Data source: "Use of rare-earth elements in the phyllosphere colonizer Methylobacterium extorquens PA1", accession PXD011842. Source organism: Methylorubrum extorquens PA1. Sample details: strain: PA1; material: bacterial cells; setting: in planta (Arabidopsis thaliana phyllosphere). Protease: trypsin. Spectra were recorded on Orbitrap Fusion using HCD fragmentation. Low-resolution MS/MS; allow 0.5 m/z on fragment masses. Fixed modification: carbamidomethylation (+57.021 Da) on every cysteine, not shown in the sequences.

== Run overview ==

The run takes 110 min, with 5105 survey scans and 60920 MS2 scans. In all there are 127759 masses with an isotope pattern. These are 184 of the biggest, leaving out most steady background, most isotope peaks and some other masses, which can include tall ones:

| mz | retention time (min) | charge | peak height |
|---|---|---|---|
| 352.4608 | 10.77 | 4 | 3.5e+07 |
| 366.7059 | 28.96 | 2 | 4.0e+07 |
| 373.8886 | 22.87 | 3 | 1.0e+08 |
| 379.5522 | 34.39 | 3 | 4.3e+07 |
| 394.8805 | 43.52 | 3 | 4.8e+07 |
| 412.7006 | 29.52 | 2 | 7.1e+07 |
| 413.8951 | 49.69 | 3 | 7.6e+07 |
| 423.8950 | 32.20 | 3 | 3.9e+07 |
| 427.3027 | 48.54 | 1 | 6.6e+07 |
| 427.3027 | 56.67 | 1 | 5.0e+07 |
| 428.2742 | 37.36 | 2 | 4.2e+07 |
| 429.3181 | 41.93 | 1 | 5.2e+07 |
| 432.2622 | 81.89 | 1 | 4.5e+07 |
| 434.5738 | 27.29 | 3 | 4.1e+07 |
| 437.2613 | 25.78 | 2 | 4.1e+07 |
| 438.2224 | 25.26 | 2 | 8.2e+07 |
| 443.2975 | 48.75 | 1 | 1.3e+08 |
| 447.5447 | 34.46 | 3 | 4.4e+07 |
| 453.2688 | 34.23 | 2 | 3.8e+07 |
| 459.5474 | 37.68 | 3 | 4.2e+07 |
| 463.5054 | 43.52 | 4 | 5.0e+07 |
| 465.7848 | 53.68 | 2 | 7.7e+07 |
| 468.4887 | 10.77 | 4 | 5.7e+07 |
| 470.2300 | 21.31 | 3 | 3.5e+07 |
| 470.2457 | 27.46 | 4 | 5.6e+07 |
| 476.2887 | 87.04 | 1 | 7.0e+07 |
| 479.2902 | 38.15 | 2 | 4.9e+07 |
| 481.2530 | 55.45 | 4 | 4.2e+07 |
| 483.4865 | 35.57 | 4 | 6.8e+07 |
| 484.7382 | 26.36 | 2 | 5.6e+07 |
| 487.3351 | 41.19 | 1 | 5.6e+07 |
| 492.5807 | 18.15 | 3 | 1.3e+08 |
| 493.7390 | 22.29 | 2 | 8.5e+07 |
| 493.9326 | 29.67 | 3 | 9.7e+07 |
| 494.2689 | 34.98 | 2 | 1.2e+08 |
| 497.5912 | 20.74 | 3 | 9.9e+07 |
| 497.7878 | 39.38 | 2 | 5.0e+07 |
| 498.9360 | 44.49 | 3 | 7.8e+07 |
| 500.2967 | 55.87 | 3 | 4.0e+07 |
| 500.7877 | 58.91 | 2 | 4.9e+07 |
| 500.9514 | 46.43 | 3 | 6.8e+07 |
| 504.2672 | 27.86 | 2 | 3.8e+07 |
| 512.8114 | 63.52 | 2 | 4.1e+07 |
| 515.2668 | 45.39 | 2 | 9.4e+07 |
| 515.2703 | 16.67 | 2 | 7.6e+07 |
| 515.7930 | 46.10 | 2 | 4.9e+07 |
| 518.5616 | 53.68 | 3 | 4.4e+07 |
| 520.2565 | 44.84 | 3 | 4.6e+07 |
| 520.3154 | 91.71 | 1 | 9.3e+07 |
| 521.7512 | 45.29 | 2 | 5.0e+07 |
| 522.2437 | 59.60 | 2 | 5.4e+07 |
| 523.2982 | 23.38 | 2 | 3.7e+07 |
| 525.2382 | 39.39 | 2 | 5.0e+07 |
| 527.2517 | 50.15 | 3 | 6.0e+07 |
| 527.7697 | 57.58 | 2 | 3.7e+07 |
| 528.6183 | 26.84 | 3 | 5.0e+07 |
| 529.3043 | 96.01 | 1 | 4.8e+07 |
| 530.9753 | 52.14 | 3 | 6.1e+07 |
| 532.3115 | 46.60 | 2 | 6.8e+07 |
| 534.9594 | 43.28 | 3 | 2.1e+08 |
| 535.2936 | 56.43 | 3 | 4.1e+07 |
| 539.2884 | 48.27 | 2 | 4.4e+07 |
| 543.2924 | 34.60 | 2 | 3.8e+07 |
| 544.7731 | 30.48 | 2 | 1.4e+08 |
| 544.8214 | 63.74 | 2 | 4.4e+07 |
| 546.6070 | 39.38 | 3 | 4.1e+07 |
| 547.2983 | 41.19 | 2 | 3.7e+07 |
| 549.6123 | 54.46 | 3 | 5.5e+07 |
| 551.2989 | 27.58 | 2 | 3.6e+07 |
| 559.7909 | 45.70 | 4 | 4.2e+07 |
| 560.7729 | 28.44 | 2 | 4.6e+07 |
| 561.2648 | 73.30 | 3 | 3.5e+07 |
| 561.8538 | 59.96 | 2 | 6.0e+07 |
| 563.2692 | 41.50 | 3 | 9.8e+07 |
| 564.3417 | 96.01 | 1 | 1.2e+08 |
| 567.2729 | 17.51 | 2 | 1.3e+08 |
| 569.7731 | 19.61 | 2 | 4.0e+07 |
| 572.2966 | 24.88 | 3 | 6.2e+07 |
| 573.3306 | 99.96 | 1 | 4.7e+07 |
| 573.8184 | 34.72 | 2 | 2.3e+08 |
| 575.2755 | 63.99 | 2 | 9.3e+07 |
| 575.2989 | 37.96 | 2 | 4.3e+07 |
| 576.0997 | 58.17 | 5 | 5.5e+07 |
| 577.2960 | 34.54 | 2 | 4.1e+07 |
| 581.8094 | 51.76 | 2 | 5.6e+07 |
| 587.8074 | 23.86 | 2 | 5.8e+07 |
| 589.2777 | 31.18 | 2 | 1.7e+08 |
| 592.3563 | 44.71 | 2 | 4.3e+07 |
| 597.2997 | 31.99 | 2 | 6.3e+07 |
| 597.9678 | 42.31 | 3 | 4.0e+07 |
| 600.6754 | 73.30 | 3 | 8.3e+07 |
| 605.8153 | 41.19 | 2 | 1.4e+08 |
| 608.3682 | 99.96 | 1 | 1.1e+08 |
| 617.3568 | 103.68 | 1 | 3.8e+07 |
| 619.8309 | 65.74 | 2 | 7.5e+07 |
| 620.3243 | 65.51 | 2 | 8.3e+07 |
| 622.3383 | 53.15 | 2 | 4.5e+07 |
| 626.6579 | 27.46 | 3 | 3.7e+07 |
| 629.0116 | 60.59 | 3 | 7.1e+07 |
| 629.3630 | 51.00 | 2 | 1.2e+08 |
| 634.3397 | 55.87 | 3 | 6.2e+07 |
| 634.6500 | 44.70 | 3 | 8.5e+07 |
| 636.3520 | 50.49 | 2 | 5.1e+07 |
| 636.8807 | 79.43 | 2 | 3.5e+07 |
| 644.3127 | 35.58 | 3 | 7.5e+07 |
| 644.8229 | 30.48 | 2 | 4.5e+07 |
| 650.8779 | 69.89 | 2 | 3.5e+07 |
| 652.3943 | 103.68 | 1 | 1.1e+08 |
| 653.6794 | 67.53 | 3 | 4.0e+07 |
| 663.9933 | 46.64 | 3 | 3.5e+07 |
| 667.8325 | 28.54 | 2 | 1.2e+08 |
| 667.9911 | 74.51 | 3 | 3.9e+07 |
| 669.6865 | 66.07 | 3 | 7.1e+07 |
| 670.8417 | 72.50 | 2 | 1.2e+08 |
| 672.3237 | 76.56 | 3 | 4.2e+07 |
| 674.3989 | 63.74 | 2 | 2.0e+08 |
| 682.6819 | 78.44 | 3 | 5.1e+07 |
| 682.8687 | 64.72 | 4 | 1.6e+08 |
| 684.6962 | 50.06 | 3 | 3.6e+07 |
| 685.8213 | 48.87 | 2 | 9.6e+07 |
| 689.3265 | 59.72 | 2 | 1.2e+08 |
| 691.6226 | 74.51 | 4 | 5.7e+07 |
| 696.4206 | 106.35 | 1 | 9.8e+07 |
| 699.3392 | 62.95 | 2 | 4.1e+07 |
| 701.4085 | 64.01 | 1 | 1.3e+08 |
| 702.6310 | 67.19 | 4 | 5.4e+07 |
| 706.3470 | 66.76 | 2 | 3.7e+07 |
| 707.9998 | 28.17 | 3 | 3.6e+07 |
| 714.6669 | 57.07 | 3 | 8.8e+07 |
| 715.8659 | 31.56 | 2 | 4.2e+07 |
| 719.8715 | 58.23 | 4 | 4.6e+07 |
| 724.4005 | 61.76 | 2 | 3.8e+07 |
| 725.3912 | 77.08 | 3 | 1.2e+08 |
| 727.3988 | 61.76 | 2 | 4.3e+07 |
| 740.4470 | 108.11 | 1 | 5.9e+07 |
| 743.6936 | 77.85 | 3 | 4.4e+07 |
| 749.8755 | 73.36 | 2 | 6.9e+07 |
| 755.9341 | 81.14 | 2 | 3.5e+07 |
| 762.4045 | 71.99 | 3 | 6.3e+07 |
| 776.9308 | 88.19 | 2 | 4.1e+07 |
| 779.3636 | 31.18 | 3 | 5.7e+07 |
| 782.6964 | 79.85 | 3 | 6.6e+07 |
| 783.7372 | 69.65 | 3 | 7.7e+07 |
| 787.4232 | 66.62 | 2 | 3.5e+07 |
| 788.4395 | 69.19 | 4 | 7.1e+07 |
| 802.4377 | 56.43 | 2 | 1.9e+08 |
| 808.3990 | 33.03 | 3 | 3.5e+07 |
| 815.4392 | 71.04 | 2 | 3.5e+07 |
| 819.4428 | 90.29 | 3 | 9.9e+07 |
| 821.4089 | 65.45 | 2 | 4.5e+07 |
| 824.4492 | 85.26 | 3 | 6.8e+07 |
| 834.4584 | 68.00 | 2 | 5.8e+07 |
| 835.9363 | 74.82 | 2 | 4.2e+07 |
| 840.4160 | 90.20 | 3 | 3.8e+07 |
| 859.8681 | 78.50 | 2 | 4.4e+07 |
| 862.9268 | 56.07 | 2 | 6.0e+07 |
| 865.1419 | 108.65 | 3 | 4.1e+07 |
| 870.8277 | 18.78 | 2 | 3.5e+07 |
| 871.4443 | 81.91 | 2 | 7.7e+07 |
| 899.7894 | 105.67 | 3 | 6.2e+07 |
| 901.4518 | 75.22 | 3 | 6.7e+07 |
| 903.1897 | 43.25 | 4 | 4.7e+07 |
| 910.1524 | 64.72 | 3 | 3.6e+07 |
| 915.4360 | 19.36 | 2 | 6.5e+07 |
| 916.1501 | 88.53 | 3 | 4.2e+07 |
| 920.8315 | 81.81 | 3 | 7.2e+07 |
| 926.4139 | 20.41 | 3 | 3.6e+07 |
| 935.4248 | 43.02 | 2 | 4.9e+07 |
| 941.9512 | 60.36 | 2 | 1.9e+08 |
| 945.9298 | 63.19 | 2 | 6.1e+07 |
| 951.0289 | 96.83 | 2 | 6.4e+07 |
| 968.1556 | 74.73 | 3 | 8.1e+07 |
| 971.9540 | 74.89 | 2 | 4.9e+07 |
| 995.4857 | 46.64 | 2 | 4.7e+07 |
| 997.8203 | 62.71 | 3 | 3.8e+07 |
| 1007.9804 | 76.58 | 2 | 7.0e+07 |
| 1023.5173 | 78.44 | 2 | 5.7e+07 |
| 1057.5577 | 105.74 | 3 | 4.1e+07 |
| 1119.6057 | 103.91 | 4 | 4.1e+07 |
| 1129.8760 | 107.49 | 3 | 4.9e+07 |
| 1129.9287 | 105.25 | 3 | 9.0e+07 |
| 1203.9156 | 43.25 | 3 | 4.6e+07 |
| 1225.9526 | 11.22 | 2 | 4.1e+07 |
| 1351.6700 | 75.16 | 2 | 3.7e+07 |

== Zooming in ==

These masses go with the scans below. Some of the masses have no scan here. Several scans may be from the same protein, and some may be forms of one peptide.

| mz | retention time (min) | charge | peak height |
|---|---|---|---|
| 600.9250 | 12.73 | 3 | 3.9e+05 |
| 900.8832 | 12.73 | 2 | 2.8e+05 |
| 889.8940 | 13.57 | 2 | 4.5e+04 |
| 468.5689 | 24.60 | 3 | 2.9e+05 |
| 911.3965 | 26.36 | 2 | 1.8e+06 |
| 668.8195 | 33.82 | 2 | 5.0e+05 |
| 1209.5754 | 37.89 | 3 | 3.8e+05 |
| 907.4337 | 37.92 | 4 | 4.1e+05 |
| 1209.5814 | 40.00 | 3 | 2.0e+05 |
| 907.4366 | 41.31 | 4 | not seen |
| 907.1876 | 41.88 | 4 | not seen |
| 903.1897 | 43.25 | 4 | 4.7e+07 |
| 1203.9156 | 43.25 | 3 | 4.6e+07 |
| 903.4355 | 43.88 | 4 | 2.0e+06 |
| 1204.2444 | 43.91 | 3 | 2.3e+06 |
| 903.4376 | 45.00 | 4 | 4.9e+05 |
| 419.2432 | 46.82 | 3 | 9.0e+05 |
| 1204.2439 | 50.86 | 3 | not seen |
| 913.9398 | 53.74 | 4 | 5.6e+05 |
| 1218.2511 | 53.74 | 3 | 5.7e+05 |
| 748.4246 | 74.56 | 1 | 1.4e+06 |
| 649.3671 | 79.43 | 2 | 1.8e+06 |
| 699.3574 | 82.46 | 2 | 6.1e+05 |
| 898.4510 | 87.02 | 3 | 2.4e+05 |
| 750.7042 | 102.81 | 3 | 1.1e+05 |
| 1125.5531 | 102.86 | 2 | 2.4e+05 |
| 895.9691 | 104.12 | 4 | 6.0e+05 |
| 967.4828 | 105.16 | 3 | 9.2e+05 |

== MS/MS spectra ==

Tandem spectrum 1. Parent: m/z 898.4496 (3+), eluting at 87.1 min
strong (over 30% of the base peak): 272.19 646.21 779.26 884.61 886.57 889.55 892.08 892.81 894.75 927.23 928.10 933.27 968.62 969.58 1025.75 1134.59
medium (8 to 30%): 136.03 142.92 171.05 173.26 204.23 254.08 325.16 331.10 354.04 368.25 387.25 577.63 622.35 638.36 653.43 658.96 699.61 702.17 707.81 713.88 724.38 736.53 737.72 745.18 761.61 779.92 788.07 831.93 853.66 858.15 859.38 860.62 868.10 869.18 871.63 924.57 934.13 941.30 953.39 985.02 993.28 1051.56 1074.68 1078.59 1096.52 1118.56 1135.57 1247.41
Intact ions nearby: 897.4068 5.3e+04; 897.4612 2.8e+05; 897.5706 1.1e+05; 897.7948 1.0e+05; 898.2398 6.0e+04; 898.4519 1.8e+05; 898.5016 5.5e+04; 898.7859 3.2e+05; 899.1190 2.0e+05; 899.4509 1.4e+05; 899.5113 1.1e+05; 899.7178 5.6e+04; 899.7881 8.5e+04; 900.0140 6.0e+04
Sequences that fit:
1. GARFLPNTAGCETARDAIMTAELAR picked at isotope +1 | 40%
2. GITVNCIAPGFISSAMTDALNEKQR | 30%
From: Multifunctional fusion protein (thiG, A0A2N9AY95, Methylorubrum extorquens), if the peptide is right
Fragment annotation, assuming the first:
968.62  y18++ or b10-NH3
894.75  b17++
892.08  p-H2O+++
1025.75  y19++
859.38  b16++
1074.68  y20++

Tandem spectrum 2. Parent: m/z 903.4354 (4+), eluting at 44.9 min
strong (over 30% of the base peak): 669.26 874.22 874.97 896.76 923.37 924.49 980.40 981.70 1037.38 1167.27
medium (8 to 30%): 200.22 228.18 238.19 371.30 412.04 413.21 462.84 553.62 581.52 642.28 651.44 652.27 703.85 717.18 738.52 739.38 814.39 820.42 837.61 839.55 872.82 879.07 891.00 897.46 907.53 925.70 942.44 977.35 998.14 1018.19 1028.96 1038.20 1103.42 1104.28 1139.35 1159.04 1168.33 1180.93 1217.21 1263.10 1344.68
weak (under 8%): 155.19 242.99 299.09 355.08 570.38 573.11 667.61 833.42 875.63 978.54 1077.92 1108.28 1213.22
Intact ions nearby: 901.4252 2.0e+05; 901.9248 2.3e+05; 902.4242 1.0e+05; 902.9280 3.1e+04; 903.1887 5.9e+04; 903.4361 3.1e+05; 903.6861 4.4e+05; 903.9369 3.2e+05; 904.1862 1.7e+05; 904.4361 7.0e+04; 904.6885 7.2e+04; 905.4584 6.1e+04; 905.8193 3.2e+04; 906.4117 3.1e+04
Sequences that fit:
1. NLAGGQQPASPGTVGAMNNVGAGQGVGN(deam)KPGSDQTSSAK | 60%
2. NLAGGQQPASPGTVGAMNNVGAGQ(deam)GVGNKPGSDQTSSAK | 10%
3. NLAGGQQPASPGTVGAMNNVGAGQGVGNKPGSDQ(deam)TSSAK | 5%
From: Exopolysaccharide production protein YjbE (BK022_15175, A0A1S1P7Y3, Methylorubrum extorquens), if the peptide is right
Fragment annotation, assuming the first:
874.22  y19++
980.40  y21++
896.76  y29+++
1167.27  y25++
1037.38  y22++
924.49  b10
981.70  y32+++
669.26  b7
923.37  y20++
1103.42  y23++
977.35  y10
228.18  b2
200.22  a2 or y2-H2O
820.42  b9-NH3
413.21  b5
652.27  b7-NH3
651.44  b7-H2O
462.84  b10++
299.09  b3
978.54  y10 isotope

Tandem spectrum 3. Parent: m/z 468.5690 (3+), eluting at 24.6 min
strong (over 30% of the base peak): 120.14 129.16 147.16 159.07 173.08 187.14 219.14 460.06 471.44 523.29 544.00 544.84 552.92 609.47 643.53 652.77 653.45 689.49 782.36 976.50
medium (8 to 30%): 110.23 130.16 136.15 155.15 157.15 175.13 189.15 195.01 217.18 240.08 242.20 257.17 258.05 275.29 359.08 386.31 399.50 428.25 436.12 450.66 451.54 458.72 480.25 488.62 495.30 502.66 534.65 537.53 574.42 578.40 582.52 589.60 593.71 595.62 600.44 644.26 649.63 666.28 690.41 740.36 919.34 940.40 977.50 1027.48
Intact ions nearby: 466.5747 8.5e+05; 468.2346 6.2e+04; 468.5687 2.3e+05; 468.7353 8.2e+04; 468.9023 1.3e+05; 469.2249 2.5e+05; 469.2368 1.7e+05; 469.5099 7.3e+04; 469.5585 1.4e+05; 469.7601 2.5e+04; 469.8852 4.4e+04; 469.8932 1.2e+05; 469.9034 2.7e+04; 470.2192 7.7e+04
Sequences that fit:
1. VSLQGHGSDTFQK | 99%
From: Multifunctional fusion protein (thiG, A0A2N9AY95, Methylorubrum extorquens)
Fragment annotation:
552.92  y10++
652.77  y12++
129.16  y1-H2O
782.36  y7
159.07  a2
120.14  F immonium
609.47  y11++
976.50  y9
147.16  y1
460.06  y8++
523.29  y4
187.14  b2
488.62  y9++
275.29  y2
110.23  H immonium
919.34  y8
977.50  y9 isotope
428.25  b4
600.44  y11-H2O++
257.17  y2-H2O

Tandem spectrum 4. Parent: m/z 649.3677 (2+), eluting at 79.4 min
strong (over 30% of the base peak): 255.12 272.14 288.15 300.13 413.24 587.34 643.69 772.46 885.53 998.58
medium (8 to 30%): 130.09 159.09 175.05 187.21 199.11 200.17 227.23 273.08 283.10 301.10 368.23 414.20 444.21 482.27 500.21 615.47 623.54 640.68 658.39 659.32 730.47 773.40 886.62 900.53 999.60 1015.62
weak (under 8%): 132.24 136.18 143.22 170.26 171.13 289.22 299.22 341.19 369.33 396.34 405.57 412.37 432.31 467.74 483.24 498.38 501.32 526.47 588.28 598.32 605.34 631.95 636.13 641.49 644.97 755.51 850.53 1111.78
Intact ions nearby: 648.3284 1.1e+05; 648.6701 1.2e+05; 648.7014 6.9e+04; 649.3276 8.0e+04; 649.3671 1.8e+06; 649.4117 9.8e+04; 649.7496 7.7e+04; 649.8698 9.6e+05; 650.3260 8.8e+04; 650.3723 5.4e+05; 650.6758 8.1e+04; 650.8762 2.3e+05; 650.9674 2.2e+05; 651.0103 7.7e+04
Sequences that fit:
1. WLLLNASPDIR | 99%
From: Coenzyme PQQ synthesis protein B (pqqB, A9W3R2, Methylorubrum extorquens)
Fragment annotation:
272.14  a2
300.13  b2
288.15  y2
772.46  y7
998.58  y9
885.53  y8
587.34  y5
413.24  b3
658.39  y6
999.60  y9 isotope
500.21  y4
886.62  y8 isotope
773.40  y7 isotope
175.05  y1
414.20  b3 isotope
659.32  y6 isotope
482.27  y4-H2O
755.51  y7-NH3
1111.78  y10
501.32  y4 isotope
588.28  y5 isotope
498.38  a4
526.47  b4

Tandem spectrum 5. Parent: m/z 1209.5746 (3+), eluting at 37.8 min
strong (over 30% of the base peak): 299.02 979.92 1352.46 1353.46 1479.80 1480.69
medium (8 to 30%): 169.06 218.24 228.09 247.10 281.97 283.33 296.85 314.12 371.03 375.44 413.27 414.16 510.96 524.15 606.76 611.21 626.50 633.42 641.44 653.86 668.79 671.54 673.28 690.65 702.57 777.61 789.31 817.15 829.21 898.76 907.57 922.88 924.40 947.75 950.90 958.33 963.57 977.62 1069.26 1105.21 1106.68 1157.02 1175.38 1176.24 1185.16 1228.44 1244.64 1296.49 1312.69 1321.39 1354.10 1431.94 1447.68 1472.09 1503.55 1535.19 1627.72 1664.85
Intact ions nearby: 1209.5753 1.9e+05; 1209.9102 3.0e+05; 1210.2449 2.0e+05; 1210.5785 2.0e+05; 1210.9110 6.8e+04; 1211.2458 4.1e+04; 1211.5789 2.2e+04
Sequences that fit:
1. NLAGGQQPASPGTVGAM(ox)N(deam)NVGAGQGVGNKPGSDQTSSAK | 50%
2. NLAGGQQPASPGTVGAM(ox)NN(deam)VGAGQGVGNKPGSDQTSSAK | 25%
3. NLAGGQQPASPGTVGAM(ox)NNVGAGQGVGN(deam)KPGSDQTSSAK | 5%
From: Exopolysaccharide production protein YjbE (BK022_15175, A0A1S1P7Y3, Methylorubrum extorquens)
Fragment annotation, assuming the first:
1352.46  y29++
1479.80  y32++
299.02  b3
979.92  y21++
977.62  y10
524.15  b6-NH3
924.40  b10
922.88  y20++
1664.85  y36++
1503.55  b33++
1175.38  y25++
228.09  b2
653.86  y21+++
413.27  b5
218.24  y2
247.10  y5++

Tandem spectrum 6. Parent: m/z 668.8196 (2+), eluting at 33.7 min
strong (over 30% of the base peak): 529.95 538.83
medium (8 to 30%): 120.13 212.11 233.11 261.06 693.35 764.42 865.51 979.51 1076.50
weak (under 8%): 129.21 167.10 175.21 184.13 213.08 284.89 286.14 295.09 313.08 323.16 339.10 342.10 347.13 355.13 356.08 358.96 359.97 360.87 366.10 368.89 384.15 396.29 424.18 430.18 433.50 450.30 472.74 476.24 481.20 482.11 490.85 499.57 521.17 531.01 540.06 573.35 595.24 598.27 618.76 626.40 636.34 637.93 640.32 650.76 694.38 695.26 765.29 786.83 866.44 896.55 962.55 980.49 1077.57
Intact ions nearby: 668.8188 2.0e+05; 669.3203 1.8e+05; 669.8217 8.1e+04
Sequences that fit:
1. FLPNTAGCETAR | 99%
From: Multifunctional fusion protein (thiG, A0A2N9AY95, Methylorubrum extorquens)
Fragment annotation:
538.83  y10++
529.95  y10-H2O++
865.51  y8
693.35  y6
233.11  a2
764.42  y7
1076.50  y10
979.51  y9
261.06  b2
765.29  y7 isotope
1077.57  y10 isotope
866.44  y8 isotope
694.38  y6 isotope
636.34  y5
980.49  y9 isotope
476.24  y4
175.21  y1
626.40  b6-H2O
573.35  b5

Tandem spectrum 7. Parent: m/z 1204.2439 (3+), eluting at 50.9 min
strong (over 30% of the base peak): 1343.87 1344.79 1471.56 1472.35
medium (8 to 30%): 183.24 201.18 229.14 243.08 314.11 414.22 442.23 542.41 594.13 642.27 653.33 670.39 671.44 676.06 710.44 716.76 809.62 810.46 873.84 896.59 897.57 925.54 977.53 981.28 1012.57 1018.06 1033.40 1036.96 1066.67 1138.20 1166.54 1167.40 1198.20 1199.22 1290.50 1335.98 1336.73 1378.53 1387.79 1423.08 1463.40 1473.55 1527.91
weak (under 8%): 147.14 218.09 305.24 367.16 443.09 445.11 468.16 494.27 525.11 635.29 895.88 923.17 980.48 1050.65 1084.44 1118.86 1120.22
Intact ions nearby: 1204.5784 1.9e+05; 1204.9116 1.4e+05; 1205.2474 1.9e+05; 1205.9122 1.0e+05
Sequences that fit:
1. N(deam)LAGGQQPASPGTVGAMNNVGAGQGVGNKPGSDQTSSAK | 85%
From: Exopolysaccharide production protein YjbE (BK022_15175, A0A1S1P7Y3, Methylorubrum extorquens)
Fragment annotation:
1471.56  y32++
1343.87  y29++
670.39  b7
977.53  y10
873.84  y19++
925.54  b10
542.41  b6
981.28  y32+++
201.18  a2 or y2-NH3
414.22  b5
671.44  b7 isotope
653.33  b7-NH3
809.62  y17++
229.14  b2
1166.54  y25++
1036.96  y22++
1066.67  y34+++
1423.08  y31++
1138.20  y24++
305.24  y3
1118.86  b25++
923.17  y20++
147.14  y1
218.09  y2

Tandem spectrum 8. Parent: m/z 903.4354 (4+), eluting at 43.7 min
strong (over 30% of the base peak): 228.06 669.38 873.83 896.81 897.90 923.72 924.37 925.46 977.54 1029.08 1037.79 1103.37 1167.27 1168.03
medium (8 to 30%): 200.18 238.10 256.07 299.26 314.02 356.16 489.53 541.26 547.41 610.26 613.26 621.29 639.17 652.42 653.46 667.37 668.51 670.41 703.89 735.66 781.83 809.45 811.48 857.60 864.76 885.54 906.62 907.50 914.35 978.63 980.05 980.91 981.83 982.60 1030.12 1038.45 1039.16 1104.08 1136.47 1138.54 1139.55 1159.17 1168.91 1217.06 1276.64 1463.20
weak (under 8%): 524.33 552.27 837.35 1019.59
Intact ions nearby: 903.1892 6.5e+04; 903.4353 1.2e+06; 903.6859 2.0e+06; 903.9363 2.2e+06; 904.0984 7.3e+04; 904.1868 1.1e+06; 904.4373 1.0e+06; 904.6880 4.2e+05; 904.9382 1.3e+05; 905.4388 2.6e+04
Same neutral mass as scan 7, at another charge, but 7 min earlier. A modification may sit on another residue here, which would move the fragments between the two sites. The peaks in common include that scan's y10, y19++ and y24++.
Sequences that fit:
1. NLAGGQQPASPGTVGAMN(deam)NVGAGQGVGNKPGSDQTSSAK | 60%
2. NLAGGQQPASPGTVGAMNN(deam)VGAGQGVGNKPGSDQTSSAK | 15%
3. NLAGGQQPASPGTVGAMNNVGAGQ(deam)GVGNKPGSDQTSSAK | 10%
4. NLAGGQQPASPGTVGAMNNVGAGQGVGN(deam)KPGSDQTSSAK | 5%
From: Exopolysaccharide production protein YjbE (BK022_15175, A0A1S1P7Y3, Methylorubrum extorquens)
Fragment annotation, assuming the first:
1037.79  y22++
873.83  y19++
896.81  y29+++
1103.37  y23++
669.38  b7
1167.27  y25++
925.46  y30+++
977.54  y10
924.37  b10
228.06  b2
670.41  b7 isotope
200.18  a2 or y2-H2O
1159.17  b26-H2O++
809.45  y17++ or a9
668.51  b15++
978.63  y10 isotope
980.05  y21++
1138.54  y24++
489.53  y10++
907.50  b10-NH3
299.26  b3
541.26  b6
1217.06  y26++
981.83  y32+++
356.16  b4
811.48  y26+++
1276.64  y13
621.29  y6
837.35  b9
524.33  b6-NH3

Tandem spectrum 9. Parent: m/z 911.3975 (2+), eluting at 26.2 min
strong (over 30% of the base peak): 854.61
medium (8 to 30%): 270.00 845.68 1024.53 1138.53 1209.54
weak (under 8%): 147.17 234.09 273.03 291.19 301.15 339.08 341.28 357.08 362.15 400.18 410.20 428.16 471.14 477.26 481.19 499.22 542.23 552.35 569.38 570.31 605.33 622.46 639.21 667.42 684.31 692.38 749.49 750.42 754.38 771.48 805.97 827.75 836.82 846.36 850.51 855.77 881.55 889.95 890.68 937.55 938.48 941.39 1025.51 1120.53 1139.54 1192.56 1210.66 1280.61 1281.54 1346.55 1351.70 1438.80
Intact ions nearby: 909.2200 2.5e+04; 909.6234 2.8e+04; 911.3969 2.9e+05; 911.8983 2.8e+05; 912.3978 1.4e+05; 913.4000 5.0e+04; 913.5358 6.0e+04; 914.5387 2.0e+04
Sequences that fit:
1. (carb)-APGDSAAANSSTGSGADAGSK | 75%
From: Exopolysaccharide production protein YjbE (BK022_15175, A0A1S1P7Y3, Methylorubrum extorquens), if the peptide is right
Fragment annotation:
854.61  y20++
845.68  y20-H2O++
1209.54  y14
1138.53  y13
1024.53  y12
1280.61  y15
362.15  y4
937.55  y11
850.51  y10
291.19  y3
605.33  y7
749.49  y9
684.31  b8
1351.70  y16
1281.54  y15 isotope
471.14  b5
1210.66  y14 isotope
692.38  y8
1139.54  y13 isotope
477.26  y5
1025.51  y12 isotope
938.48  y11 isotope
147.17  y1
750.42  y9 isotope

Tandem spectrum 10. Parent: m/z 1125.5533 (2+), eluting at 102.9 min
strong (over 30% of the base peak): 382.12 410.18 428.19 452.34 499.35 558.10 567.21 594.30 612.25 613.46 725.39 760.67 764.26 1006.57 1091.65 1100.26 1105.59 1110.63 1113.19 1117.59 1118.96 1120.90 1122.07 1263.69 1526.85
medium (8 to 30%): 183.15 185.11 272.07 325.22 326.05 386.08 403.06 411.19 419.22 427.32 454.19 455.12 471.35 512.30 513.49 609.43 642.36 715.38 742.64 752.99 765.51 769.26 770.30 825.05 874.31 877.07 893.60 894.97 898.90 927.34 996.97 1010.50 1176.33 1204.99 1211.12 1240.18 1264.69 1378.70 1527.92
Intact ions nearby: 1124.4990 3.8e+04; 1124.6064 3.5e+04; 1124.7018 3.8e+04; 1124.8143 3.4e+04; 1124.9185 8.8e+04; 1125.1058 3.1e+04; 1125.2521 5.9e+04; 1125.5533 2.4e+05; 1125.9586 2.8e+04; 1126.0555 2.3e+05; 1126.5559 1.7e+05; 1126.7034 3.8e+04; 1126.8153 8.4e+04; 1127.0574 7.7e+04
Sequences that fit:
1. IAGADALLFDGTVLEDDDMIR | 99%
From: Coenzyme PQQ synthesis protein B (pqqB, A9W3R2, Methylorubrum extorquens)
Fragment annotation:
499.35  b6
612.25  b7
1006.57  y8
725.39  b8
1263.69  y11
1105.59  y9
764.26  y6
428.19  b5
410.18  b5-H2O
594.30  b7-H2O
1264.69  y11 isotope
185.11  b2
1378.70  y12
419.22  y3
471.35  a6
893.60  y7

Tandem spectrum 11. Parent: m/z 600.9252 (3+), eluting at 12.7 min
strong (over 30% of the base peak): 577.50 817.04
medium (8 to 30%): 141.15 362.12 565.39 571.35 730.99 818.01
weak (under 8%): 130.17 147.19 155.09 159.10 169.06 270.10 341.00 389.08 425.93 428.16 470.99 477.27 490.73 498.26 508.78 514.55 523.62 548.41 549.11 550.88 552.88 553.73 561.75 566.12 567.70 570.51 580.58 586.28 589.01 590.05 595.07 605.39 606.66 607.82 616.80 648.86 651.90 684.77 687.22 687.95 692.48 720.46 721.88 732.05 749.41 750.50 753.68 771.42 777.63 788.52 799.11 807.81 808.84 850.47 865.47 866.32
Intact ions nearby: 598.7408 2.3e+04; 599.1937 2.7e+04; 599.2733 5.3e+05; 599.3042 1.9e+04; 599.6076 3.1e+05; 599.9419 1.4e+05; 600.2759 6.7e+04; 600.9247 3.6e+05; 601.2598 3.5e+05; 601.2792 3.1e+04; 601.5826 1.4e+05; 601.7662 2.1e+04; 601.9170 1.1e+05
Sequences that fit: not identified

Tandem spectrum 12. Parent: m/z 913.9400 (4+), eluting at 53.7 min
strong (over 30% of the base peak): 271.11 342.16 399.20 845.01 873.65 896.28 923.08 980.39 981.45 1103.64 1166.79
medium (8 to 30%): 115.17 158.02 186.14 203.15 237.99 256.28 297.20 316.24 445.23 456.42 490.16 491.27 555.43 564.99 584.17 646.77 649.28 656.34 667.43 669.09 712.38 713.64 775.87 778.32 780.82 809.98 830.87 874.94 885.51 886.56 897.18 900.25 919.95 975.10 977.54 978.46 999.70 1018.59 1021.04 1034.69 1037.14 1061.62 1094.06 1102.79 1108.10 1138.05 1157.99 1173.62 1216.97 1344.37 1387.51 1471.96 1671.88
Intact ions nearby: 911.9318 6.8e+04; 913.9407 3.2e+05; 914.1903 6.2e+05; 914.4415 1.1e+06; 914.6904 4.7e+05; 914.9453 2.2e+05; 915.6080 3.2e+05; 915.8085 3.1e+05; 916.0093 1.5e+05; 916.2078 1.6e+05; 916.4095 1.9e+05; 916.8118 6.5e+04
Relative to scan 7, this peptide measures about 42.02 Da heavier. Shared peaks include that scan's y10, y19++, y20++, y22++, y24++, y25++ and y32+++. Moved by the same mass: scan 7's b2 to 271.11, b6 to 584.17, b7 to 712.38.
Sequences that fit:
1. (carb)-NLAGGQQPASPGTVGAMNNVGAGQGVGNKPGSDQTSSAK | 90%
From: Exopolysaccharide production protein YjbE (BK022_15175, A0A1S1P7Y3, Methylorubrum extorquens)
Fragment annotation:
873.65  y19++
271.11  b2
342.16  b3
1166.79  y25++
923.08  y20++
896.28  y29+++ or b19-H2O++
981.45  y32+++
399.20  b4
980.39  y21++
845.01  y27+++ or y18++
158.02  b1
977.54  y10
1138.05  y24++
1387.51  y30++ or b30++
1102.79  y23++
712.38  b7
978.46  y10 isotope
780.82  y16++
584.17  b6
1018.59  b22++
778.32  y25+++
1037.14  y22++

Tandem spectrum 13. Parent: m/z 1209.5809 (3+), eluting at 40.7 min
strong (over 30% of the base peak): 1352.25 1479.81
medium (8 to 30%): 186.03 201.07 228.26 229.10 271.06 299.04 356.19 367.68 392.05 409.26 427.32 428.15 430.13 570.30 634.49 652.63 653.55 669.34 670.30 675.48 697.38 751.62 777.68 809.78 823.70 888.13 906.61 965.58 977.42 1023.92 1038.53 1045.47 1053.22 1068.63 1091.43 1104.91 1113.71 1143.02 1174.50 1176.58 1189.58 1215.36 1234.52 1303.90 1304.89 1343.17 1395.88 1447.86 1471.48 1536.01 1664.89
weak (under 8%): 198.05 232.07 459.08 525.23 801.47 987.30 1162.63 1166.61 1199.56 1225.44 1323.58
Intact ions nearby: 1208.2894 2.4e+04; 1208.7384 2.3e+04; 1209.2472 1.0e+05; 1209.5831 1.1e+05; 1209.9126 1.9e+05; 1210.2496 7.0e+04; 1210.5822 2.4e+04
Sequences that fit:
1. NLAGGQQPASPGTVGAM(ox)NNVGAGQGVGN(deam)KPGSDQTSSAK | 40%
2. NLAGGQQPASPGTVGAM(ox)NN(deam)VGAGQGVGNKPGSDQTSSAK | 15%
3. NLAGGQQPASPGTVGAM(ox)N(deam)NVGAGQGVGNKPGSDQTSSAK | 15%
4. NLAGGQQPASPGTVGAM(ox)NNVGAGQ(deam)GVGNKPGSDQTSSAK | 10%
From: Exopolysaccharide production protein YjbE (BK022_15175, A0A1S1P7Y3, Methylorubrum extorquens)
Fragment annotation, assuming the first:
1479.81  y32++
1352.25  y29++
1395.88  y30++
356.19  b4
669.34  b7
299.04  b3
228.26  b2
1091.43  y35+++
1303.90  y28++
392.05  y4
977.42  y10
271.06  a3 or b6++
201.07  y2-NH3
1664.89  y36++
670.30  b7 isotope
1343.17  y29-H2O++
1162.63  b13-NH3

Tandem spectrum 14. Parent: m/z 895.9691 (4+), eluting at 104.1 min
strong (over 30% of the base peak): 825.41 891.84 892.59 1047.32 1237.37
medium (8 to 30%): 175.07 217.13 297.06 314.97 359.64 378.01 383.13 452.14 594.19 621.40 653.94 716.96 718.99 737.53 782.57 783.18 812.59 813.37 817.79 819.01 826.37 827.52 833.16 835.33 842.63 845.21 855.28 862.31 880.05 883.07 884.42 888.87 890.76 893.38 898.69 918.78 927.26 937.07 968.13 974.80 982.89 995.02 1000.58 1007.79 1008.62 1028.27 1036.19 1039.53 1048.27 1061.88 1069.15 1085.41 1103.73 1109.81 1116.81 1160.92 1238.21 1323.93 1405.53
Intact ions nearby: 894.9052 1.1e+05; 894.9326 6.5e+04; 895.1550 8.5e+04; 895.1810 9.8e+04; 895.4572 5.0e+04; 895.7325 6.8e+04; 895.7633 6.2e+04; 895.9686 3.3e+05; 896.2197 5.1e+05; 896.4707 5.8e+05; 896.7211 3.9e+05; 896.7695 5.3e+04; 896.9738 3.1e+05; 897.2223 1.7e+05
Sequences that fit:
1. EGQPFTLYATPGILASVSDNRVFDVMAAEVVKR | 90%
From: Coenzyme PQQ synthesis protein B (pqqB, A9W3R2, Methylorubrum extorquens)
Fragment annotation:
1237.37  y23++
825.41  y23+++
1047.32  y19++
891.84  p-H2O++++
1103.73  y20++
974.80  b19++ or y27+++
937.07  y26+++
918.78  y16++
175.07  y1
968.13  y17++
297.06  b3-H2O
314.97  b3
1109.81  b21++

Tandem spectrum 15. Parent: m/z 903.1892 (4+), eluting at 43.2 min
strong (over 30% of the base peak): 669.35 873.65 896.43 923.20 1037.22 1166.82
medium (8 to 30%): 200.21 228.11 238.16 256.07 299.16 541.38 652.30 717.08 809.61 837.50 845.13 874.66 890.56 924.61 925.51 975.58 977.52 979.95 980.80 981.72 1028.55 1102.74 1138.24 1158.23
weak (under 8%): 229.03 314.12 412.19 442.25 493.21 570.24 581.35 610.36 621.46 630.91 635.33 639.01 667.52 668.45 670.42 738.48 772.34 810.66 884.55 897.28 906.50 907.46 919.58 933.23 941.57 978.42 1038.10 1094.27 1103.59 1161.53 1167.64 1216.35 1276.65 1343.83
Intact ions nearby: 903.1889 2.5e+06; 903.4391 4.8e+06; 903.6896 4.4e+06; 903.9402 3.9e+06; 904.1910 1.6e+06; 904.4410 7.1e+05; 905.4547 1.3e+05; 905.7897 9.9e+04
Against scan 7, this peptide measures about 0.98 Da lighter. Recurring here: scan 7's y10, y17++, y19++, y20++, y22++, y24++, y25++ and y29++.
Sequences that fit:
1. NLAGGQQPASPGTVGAMNNVGAGQGVGNKPGSDQTSSAK | 99%
From: Exopolysaccharide production protein YjbE (BK022_15175, A0A1S1P7Y3, Methylorubrum extorquens)
Fragment annotation:
873.65  y19++
896.43  y29+++ or a10
1166.82  y25++
1037.22  y22++
923.20  y20++
669.35  b7
977.52  y10
228.11  b2
1102.74  y23++
809.61  y17++
200.21  a2 or y2-H2O
979.95  y21++
652.30  b7-NH3
845.13  y18++ or y27+++
299.16  b3
1138.24  y24++
837.50  b9
541.38  b6
717.08  y15++
621.46  y6
639.01  y13++
907.46  b10-NH3
493.21  y5
906.50  b10-H2O
978.42  y10 isotope
610.36  y12++
670.42  b7 isotope
1161.53  b13-H2O
1276.65  y13
1343.83  y29++
412.19  y8++
1216.35  y26++

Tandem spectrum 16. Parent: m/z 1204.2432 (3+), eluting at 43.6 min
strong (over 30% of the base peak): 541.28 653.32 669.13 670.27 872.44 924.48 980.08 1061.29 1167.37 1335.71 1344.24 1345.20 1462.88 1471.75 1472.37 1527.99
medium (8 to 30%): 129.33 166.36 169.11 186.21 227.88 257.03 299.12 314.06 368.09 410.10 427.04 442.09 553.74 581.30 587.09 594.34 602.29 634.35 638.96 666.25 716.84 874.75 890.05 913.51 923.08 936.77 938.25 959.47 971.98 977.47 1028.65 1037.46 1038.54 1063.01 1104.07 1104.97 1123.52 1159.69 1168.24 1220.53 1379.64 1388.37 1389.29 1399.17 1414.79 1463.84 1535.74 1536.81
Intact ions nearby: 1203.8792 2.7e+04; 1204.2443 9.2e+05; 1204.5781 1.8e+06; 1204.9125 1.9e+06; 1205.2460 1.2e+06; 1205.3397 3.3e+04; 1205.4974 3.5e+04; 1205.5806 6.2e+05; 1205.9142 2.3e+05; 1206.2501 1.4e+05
Sequences that fit:
1. NLAGGQQPASPGTVGAMN(deam)NVGAGQGVGNKPGSDQTSSAK | 50%
2. NLAGGQQPASPGTVGAMNN(deam)VGAGQGVGNKPGSDQTSSAK | 30%
From: Exopolysaccharide production protein YjbE (BK022_15175, A0A1S1P7Y3, Methylorubrum extorquens), if the peptide is right
Fragment annotation, assuming the first:
1471.75  y32++
1344.24  y29++
1167.37  y25++
1335.71  b15
980.08  y21++
924.48  b10
541.28  b6
1462.88  y32-H2O++
1104.97  y36+++
977.47  y10
923.08  y20++
1535.74  y33++
638.96  y13++
716.84  y15++
1028.65  y22-H2O++
299.12  b3
1037.46  y22++
959.47  y10-H2O

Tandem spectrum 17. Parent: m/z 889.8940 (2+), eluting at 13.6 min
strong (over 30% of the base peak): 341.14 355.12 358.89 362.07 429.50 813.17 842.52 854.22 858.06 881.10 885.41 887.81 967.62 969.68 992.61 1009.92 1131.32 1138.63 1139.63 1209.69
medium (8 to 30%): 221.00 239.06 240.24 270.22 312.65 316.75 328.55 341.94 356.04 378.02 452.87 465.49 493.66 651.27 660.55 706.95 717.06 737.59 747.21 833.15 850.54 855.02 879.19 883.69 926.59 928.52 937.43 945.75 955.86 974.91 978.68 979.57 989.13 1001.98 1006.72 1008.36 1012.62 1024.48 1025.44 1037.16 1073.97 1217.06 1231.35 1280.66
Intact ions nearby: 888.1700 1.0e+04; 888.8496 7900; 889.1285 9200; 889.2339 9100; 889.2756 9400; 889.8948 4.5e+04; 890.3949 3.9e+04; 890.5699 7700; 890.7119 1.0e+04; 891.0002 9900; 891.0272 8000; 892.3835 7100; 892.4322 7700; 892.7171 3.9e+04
Sequences that fit:
1. APGDSAAANSSTGSGADAGSK | 99%
From: Exopolysaccharide production protein YjbE (BK022_15175, A0A1S1P7Y3, Methylorubrum extorquens)
Fragment annotation:
881.10  p-H2O++
842.52  b10
341.14  b4
1138.63  y13
362.07  y4
1209.69  y14
1139.63  y13 isotope
937.43  y11
1231.35  b15
850.54  y10
1280.66  y15
1024.48  y12

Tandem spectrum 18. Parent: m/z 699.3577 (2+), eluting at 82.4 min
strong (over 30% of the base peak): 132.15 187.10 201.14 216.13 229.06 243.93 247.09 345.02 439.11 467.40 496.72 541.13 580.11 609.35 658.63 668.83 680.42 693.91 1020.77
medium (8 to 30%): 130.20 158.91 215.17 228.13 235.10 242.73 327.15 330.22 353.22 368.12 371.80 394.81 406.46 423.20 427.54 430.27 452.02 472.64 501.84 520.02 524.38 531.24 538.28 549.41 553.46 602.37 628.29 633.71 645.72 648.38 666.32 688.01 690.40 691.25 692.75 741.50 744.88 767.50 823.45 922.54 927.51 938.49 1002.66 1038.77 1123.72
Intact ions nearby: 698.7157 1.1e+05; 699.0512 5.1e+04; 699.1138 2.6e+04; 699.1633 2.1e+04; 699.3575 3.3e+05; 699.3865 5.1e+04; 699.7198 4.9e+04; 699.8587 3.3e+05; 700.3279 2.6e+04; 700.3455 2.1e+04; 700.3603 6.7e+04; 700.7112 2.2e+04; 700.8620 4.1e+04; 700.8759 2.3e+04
Sequences that fit:
1. GWTVAHDGLTLDL | 65%
From: Coenzyme PQQ synthesis protein B (pqqB, A9W3R2, Methylorubrum extorquens), if the peptide is right
Fragment annotation:
247.09  y2
243.93  b2
216.13  a2
345.02  b3
132.15  y1
690.40  p-H2O++
158.91  W immonium
327.15  b3-H2O

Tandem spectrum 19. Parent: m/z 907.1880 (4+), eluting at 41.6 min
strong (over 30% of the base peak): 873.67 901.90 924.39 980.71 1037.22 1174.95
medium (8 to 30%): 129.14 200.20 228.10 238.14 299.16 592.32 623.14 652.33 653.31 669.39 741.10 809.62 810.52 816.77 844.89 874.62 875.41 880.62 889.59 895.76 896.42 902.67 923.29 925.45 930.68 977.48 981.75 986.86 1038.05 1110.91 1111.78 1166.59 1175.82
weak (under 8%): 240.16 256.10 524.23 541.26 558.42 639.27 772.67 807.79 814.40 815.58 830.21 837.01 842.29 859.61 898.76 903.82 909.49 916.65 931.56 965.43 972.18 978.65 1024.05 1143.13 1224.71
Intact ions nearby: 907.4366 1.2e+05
Relative to scan 15, this peptide measures about 16.00 Da heavier. Shared peaks include scan 15's b3, b6, b7, y10, y17++, y19++, y20++ and y22++. Moved by the same mass, divided by the ion's charge: that scan's y23++ to 1110.91, y25++ to 1174.95.
Sequences that fit:
1. NLAGGQQPASPGTVGAM(ox)NNVGAGQGVGNKPGSDQTSSAK | 90%
From: Exopolysaccharide production protein YjbE (BK022_15175, A0A1S1P7Y3, Methylorubrum extorquens)
Fragment annotation:
873.67  y19++
901.90  y29+++
1174.95  y25++
924.39  b10
1037.22  y22++
669.39  b7
923.29  y20++
809.62  y17++
896.42  a10
977.48  y10
986.86  y32+++
228.10  b2
200.20  a2 or y2-H2O
1110.91  y23++
930.68  y30+++
844.89  y18++
880.62  y9
652.33  b7-NH3
741.10  y23+++
925.45  b10 isotope
816.77  y26+++
299.16  b3
129.14  y1-H2O
524.23  b6-NH3
541.26  b6
978.65  y10 isotope

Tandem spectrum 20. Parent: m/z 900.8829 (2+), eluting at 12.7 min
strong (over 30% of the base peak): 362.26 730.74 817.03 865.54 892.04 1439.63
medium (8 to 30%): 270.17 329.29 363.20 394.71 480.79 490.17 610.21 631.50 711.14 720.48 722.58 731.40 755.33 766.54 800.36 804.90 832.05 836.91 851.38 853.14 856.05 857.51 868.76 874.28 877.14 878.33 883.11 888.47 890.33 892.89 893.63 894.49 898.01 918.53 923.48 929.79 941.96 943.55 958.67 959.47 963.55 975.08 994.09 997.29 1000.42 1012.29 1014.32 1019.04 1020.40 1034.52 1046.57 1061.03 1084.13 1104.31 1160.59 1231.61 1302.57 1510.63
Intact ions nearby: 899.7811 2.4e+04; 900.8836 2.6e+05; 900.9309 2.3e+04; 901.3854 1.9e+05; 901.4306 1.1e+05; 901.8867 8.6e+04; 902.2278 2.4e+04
Relative to scan 17, the neutral mass is about 21.98 Da heavier. The peaks in common include that scan's y4. Moved by the same mass: that scan's y11 to 959.47, y12 to 1046.57, y13 to 1160.59.
Sequences that fit:
1. APGDSAAANSSTGSGADAGSK, carrying a sodium ion in place of a proton (+21.982 Da) at an undetermined site | 90%
From: Exopolysaccharide production protein YjbE (BK022_15175, A0A1S1P7Y3, Methylorubrum extorquens)
Fragment annotation:
892.04  p-H2O++
865.54  y20++
730.74  y17++
362.26  y4
1439.63  b17
817.03  y19++
959.47  y11
1160.59  y13
1231.61  y14 or b15
1302.57  y15 or b16
1046.57  y12
755.33  b9
1510.63  b18
363.20  y4 isotope

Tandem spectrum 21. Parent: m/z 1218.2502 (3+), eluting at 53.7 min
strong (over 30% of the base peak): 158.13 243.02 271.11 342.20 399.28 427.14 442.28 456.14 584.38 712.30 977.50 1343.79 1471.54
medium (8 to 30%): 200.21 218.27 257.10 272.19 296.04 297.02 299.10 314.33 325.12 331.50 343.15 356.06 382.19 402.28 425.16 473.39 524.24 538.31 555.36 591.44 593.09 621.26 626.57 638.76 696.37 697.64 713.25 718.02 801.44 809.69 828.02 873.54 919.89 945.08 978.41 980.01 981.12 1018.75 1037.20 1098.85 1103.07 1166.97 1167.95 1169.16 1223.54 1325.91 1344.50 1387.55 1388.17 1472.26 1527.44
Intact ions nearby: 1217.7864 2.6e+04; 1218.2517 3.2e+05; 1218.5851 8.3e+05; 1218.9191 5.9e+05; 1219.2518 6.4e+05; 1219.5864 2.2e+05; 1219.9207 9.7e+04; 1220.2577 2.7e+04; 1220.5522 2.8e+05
Sequences that fit:
1. (carb)-NLAGGQQPASPGTVGAMNNVGAGQGVGNKPGSDQTSSAK | 40%
From: Exopolysaccharide production protein YjbE (BK022_15175, A0A1S1P7Y3, Methylorubrum extorquens), if the peptide is right
Fragment annotation:
271.11  b2
342.20  b3
1471.54  y32++
1343.79  y29++
158.13  b1
712.30  b7
977.50  y10
584.38  b6
456.14  b5
243.02  a2
399.28  b4
1387.55  b30++ or y30++
621.26  y6
809.69  y17++ or b8
314.33  a3
325.12  b3-NH3
713.25  b7 isotope
382.19  b4-NH3
638.76  y13++
873.54  y19++
1166.97  y25++
980.01  y21++
218.27  y2
1037.20  y22++
200.21  y2-H2O or b4++
978.41  y10 isotope
1018.75  b22++

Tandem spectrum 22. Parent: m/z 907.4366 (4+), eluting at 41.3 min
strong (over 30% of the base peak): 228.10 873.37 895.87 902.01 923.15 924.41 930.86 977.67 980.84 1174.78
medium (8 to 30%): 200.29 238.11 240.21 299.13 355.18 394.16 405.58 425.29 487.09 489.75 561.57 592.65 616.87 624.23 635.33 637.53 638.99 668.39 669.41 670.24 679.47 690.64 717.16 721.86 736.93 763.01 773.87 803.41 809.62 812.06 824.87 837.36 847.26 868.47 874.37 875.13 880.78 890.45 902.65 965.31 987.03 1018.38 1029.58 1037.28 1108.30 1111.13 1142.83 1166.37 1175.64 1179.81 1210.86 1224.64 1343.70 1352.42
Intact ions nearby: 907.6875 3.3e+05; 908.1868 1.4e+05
Sequences that fit:
1. NLAGGQQPASPGTVGAM(ox)NN(deam)VGAGQGVGNKPGSDQTSSAK | 35%
2. NLAGGQQPASPGTVGAM(ox)NNVGAGQGVGNKPGSDQTSSAK picked at isotope +1 | 30%
3. NLAGGQQPASPGTVGAM(ox)N(deam)NVGAGQGVGNKPGSDQTSSAK | 20%
From: Exopolysaccharide production protein YjbE (BK022_15175, A0A1S1P7Y3, Methylorubrum extorquens)
Fragment annotation, assuming the first:
980.84  y21++
873.37  y19++
1174.78  y25++
902.01  y29+++
924.41  b10
977.67  y10
228.10  b2
923.15  y20++
930.86  y30+++
1111.13  y23++
987.03  y32+++
638.99  y13++
809.62  y17++ or a9
717.16  y15++
1224.64  y26++
669.41  b7
837.36  b9
299.13  b3
200.29  a2 or y2-H2O
1179.81  b13
1352.42  y29++

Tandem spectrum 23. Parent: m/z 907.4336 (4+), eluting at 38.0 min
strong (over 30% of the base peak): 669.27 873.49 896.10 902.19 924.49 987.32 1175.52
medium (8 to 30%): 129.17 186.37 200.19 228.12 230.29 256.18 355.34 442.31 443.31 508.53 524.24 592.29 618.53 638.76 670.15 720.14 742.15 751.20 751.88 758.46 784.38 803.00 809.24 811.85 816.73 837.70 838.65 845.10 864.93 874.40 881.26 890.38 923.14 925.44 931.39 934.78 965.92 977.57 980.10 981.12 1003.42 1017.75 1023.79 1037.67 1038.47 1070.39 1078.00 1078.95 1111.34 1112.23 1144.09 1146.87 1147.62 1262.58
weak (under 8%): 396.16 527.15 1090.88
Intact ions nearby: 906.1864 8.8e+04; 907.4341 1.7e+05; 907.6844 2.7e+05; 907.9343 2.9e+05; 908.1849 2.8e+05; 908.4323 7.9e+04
Relative to scan 19, the neutral mass is about 0.98 Da heavier. Recurring here: that scan's b7, b10, y10, y19++, y20++, y22++, y23++ and y29+++.
Sequences that fit:
1. NLAGGQQPASPGTVGAM(ox)N(deam)NVGAGQGVGNKPGSDQTSSAK | 60%
2. NLAGGQQPASPGTVGAM(ox)NN(deam)VGAGQGVGNKPGSDQTSSAK | 25%
From: Exopolysaccharide production protein YjbE (BK022_15175, A0A1S1P7Y3, Methylorubrum extorquens)
Fragment annotation, assuming the first:
902.19  y29+++
1175.52  y25++
873.49  y19++
924.49  b10
669.27  b7
980.10  y21++
1111.34  y23++
200.19  a2 or y2-H2O
923.14  y20++
925.44  b10 isotope
977.57  y10
1037.67  y22++
1146.87  y24++
129.17  y1-H2O
524.24  b6-NH3
228.12  b2
670.15  b7 isotope
396.16  b5-NH3

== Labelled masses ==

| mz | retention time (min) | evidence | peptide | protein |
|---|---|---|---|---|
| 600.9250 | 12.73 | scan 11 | unlabelled | - |
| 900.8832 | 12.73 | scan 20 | APGDSAAANSSTGSGADAGSK with a sodium ion in place of a proton (+21.982 Da) (unlocalised) | Exopolysaccharide production protein YjbE (A0A1S1P7Y3) |
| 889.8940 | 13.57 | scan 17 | APGDSAAANSSTGSGADAGSK | Exopolysaccharide production protein YjbE (A0A1S1P7Y3) |
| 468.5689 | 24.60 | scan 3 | VSLQGHGSDTFQK | thiG |
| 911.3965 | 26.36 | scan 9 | (carb)-APGDSAAANSSTGSGADAGSK (uncertain) | Exopolysaccharide production protein YjbE (A0A1S1P7Y3), if the peptide is right |
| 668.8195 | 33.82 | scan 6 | FLPNTAGCETAR | thiG |
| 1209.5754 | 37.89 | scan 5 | NLAGGQQPASPGTVGAM(ox)N(deam)NVGAGQGVGNKPGSDQTSSAK (site uncertain) | Exopolysaccharide production protein YjbE (A0A1S1P7Y3) |
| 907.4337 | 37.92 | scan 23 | NLAGGQQPASPGTVGAM(ox)N(deam)NVGAGQGVGNKPGSDQTSSAK (site uncertain) | Exopolysaccharide production protein YjbE (A0A1S1P7Y3) |
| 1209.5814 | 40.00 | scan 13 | NLAGGQQPASPGTVGAM(ox)NNVGAGQGVGN(deam)KPGSDQTSSAK (site uncertain) | Exopolysaccharide production protein YjbE (A0A1S1P7Y3) |
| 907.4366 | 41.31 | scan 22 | NLAGGQQPASPGTVGAM(ox)NN(deam)VGAGQGVGNKPGSDQTSSAK (modification uncertain) | Exopolysaccharide production protein YjbE (A0A1S1P7Y3) |
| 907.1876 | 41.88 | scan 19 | NLAGGQQPASPGTVGAM(ox)NNVGAGQGVGNKPGSDQTSSAK | Exopolysaccharide production protein YjbE (A0A1S1P7Y3) |
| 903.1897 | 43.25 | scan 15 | NLAGGQQPASPGTVGAMNNVGAGQGVGNKPGSDQTSSAK | Exopolysaccharide production protein YjbE (A0A1S1P7Y3) |
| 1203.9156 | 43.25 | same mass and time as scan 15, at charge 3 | NLAGGQQPASPGTVGAMNNVGAGQGVGNKPGSDQTSSAK | Exopolysaccharide production protein YjbE (A0A1S1P7Y3) |
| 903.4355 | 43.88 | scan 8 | NLAGGQQPASPGTVGAMN(deam)NVGAGQGVGNKPGSDQTSSAK (site uncertain) | Exopolysaccharide production protein YjbE (A0A1S1P7Y3) |
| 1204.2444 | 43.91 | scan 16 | NLAGGQQPASPGTVGAMN(deam)NVGAGQGVGNKPGSDQTSSAK (only a guess) | Exopolysaccharide production protein YjbE (A0A1S1P7Y3), if the peptide is right |
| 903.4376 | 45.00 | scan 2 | NLAGGQQPASPGTVGAMNNVGAGQGVGN(deam)KPGSDQTSSAK (uncertain) | Exopolysaccharide production protein YjbE (A0A1S1P7Y3), if the peptide is right |
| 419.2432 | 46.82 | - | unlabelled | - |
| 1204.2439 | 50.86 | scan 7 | N(deam)LAGGQQPASPGTVGAMNNVGAGQGVGNKPGSDQTSSAK | Exopolysaccharide production protein YjbE (A0A1S1P7Y3) |
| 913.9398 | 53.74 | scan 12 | (carb)-NLAGGQQPASPGTVGAMNNVGAGQGVGNKPGSDQTSSAK | Exopolysaccharide production protein YjbE (A0A1S1P7Y3) |
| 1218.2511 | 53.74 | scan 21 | (carb)-NLAGGQQPASPGTVGAMNNVGAGQGVGNKPGSDQTSSAK (only a guess) | Exopolysaccharide production protein YjbE (A0A1S1P7Y3), if the peptide is right |
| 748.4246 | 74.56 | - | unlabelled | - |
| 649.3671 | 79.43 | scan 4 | WLLLNASPDIR | pqqB |
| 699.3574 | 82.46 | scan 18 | GWTVAHDGLTLDL (uncertain) | pqqB, if the peptide is right |
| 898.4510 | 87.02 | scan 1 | GARFLPNTAGCETARDAIMTAELAR picked at isotope +1 (only a guess) | thiG, if the peptide is right |
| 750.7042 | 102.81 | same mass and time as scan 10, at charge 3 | IAGADALLFDGTVLEDDDMIR | pqqB |
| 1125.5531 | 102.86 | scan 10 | IAGADALLFDGTVLEDDDMIR | pqqB |
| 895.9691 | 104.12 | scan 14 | EGQPFTLYATPGILASVSDNRVFDVMAAEVVKR | pqqB |
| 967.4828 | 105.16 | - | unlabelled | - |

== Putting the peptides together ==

- Scans 3 and 6: 2 peptides of Multifunctional fusion protein (thiG, A0A2N9AY95, Methylorubrum extorquens). These scans cover residues 66-78 and 84-95 of its 482 residues. Scan 1 may belong here too.
- Scans 4, 10 and 14: 3 peptides of Coenzyme PQQ synthesis protein B (pqqB, A9W3R2, Methylorubrum extorquens). These scans cover residues 51-61, 102-134 and 207-227 of its 299 residues. Scan 18 may belong here too.
- Scans 5, 7, 8, 12, 13, 15, 17, 19, 20, 22 and 23: 2 peptides of Exopolysaccharide production protein YjbE (BK022_15175, A0A1S1P7Y3, Methylorubrum extorquens). These scans cover residues 34-93 of its 128 residues. Scans 2, 9, 16 and 21 may belong here too.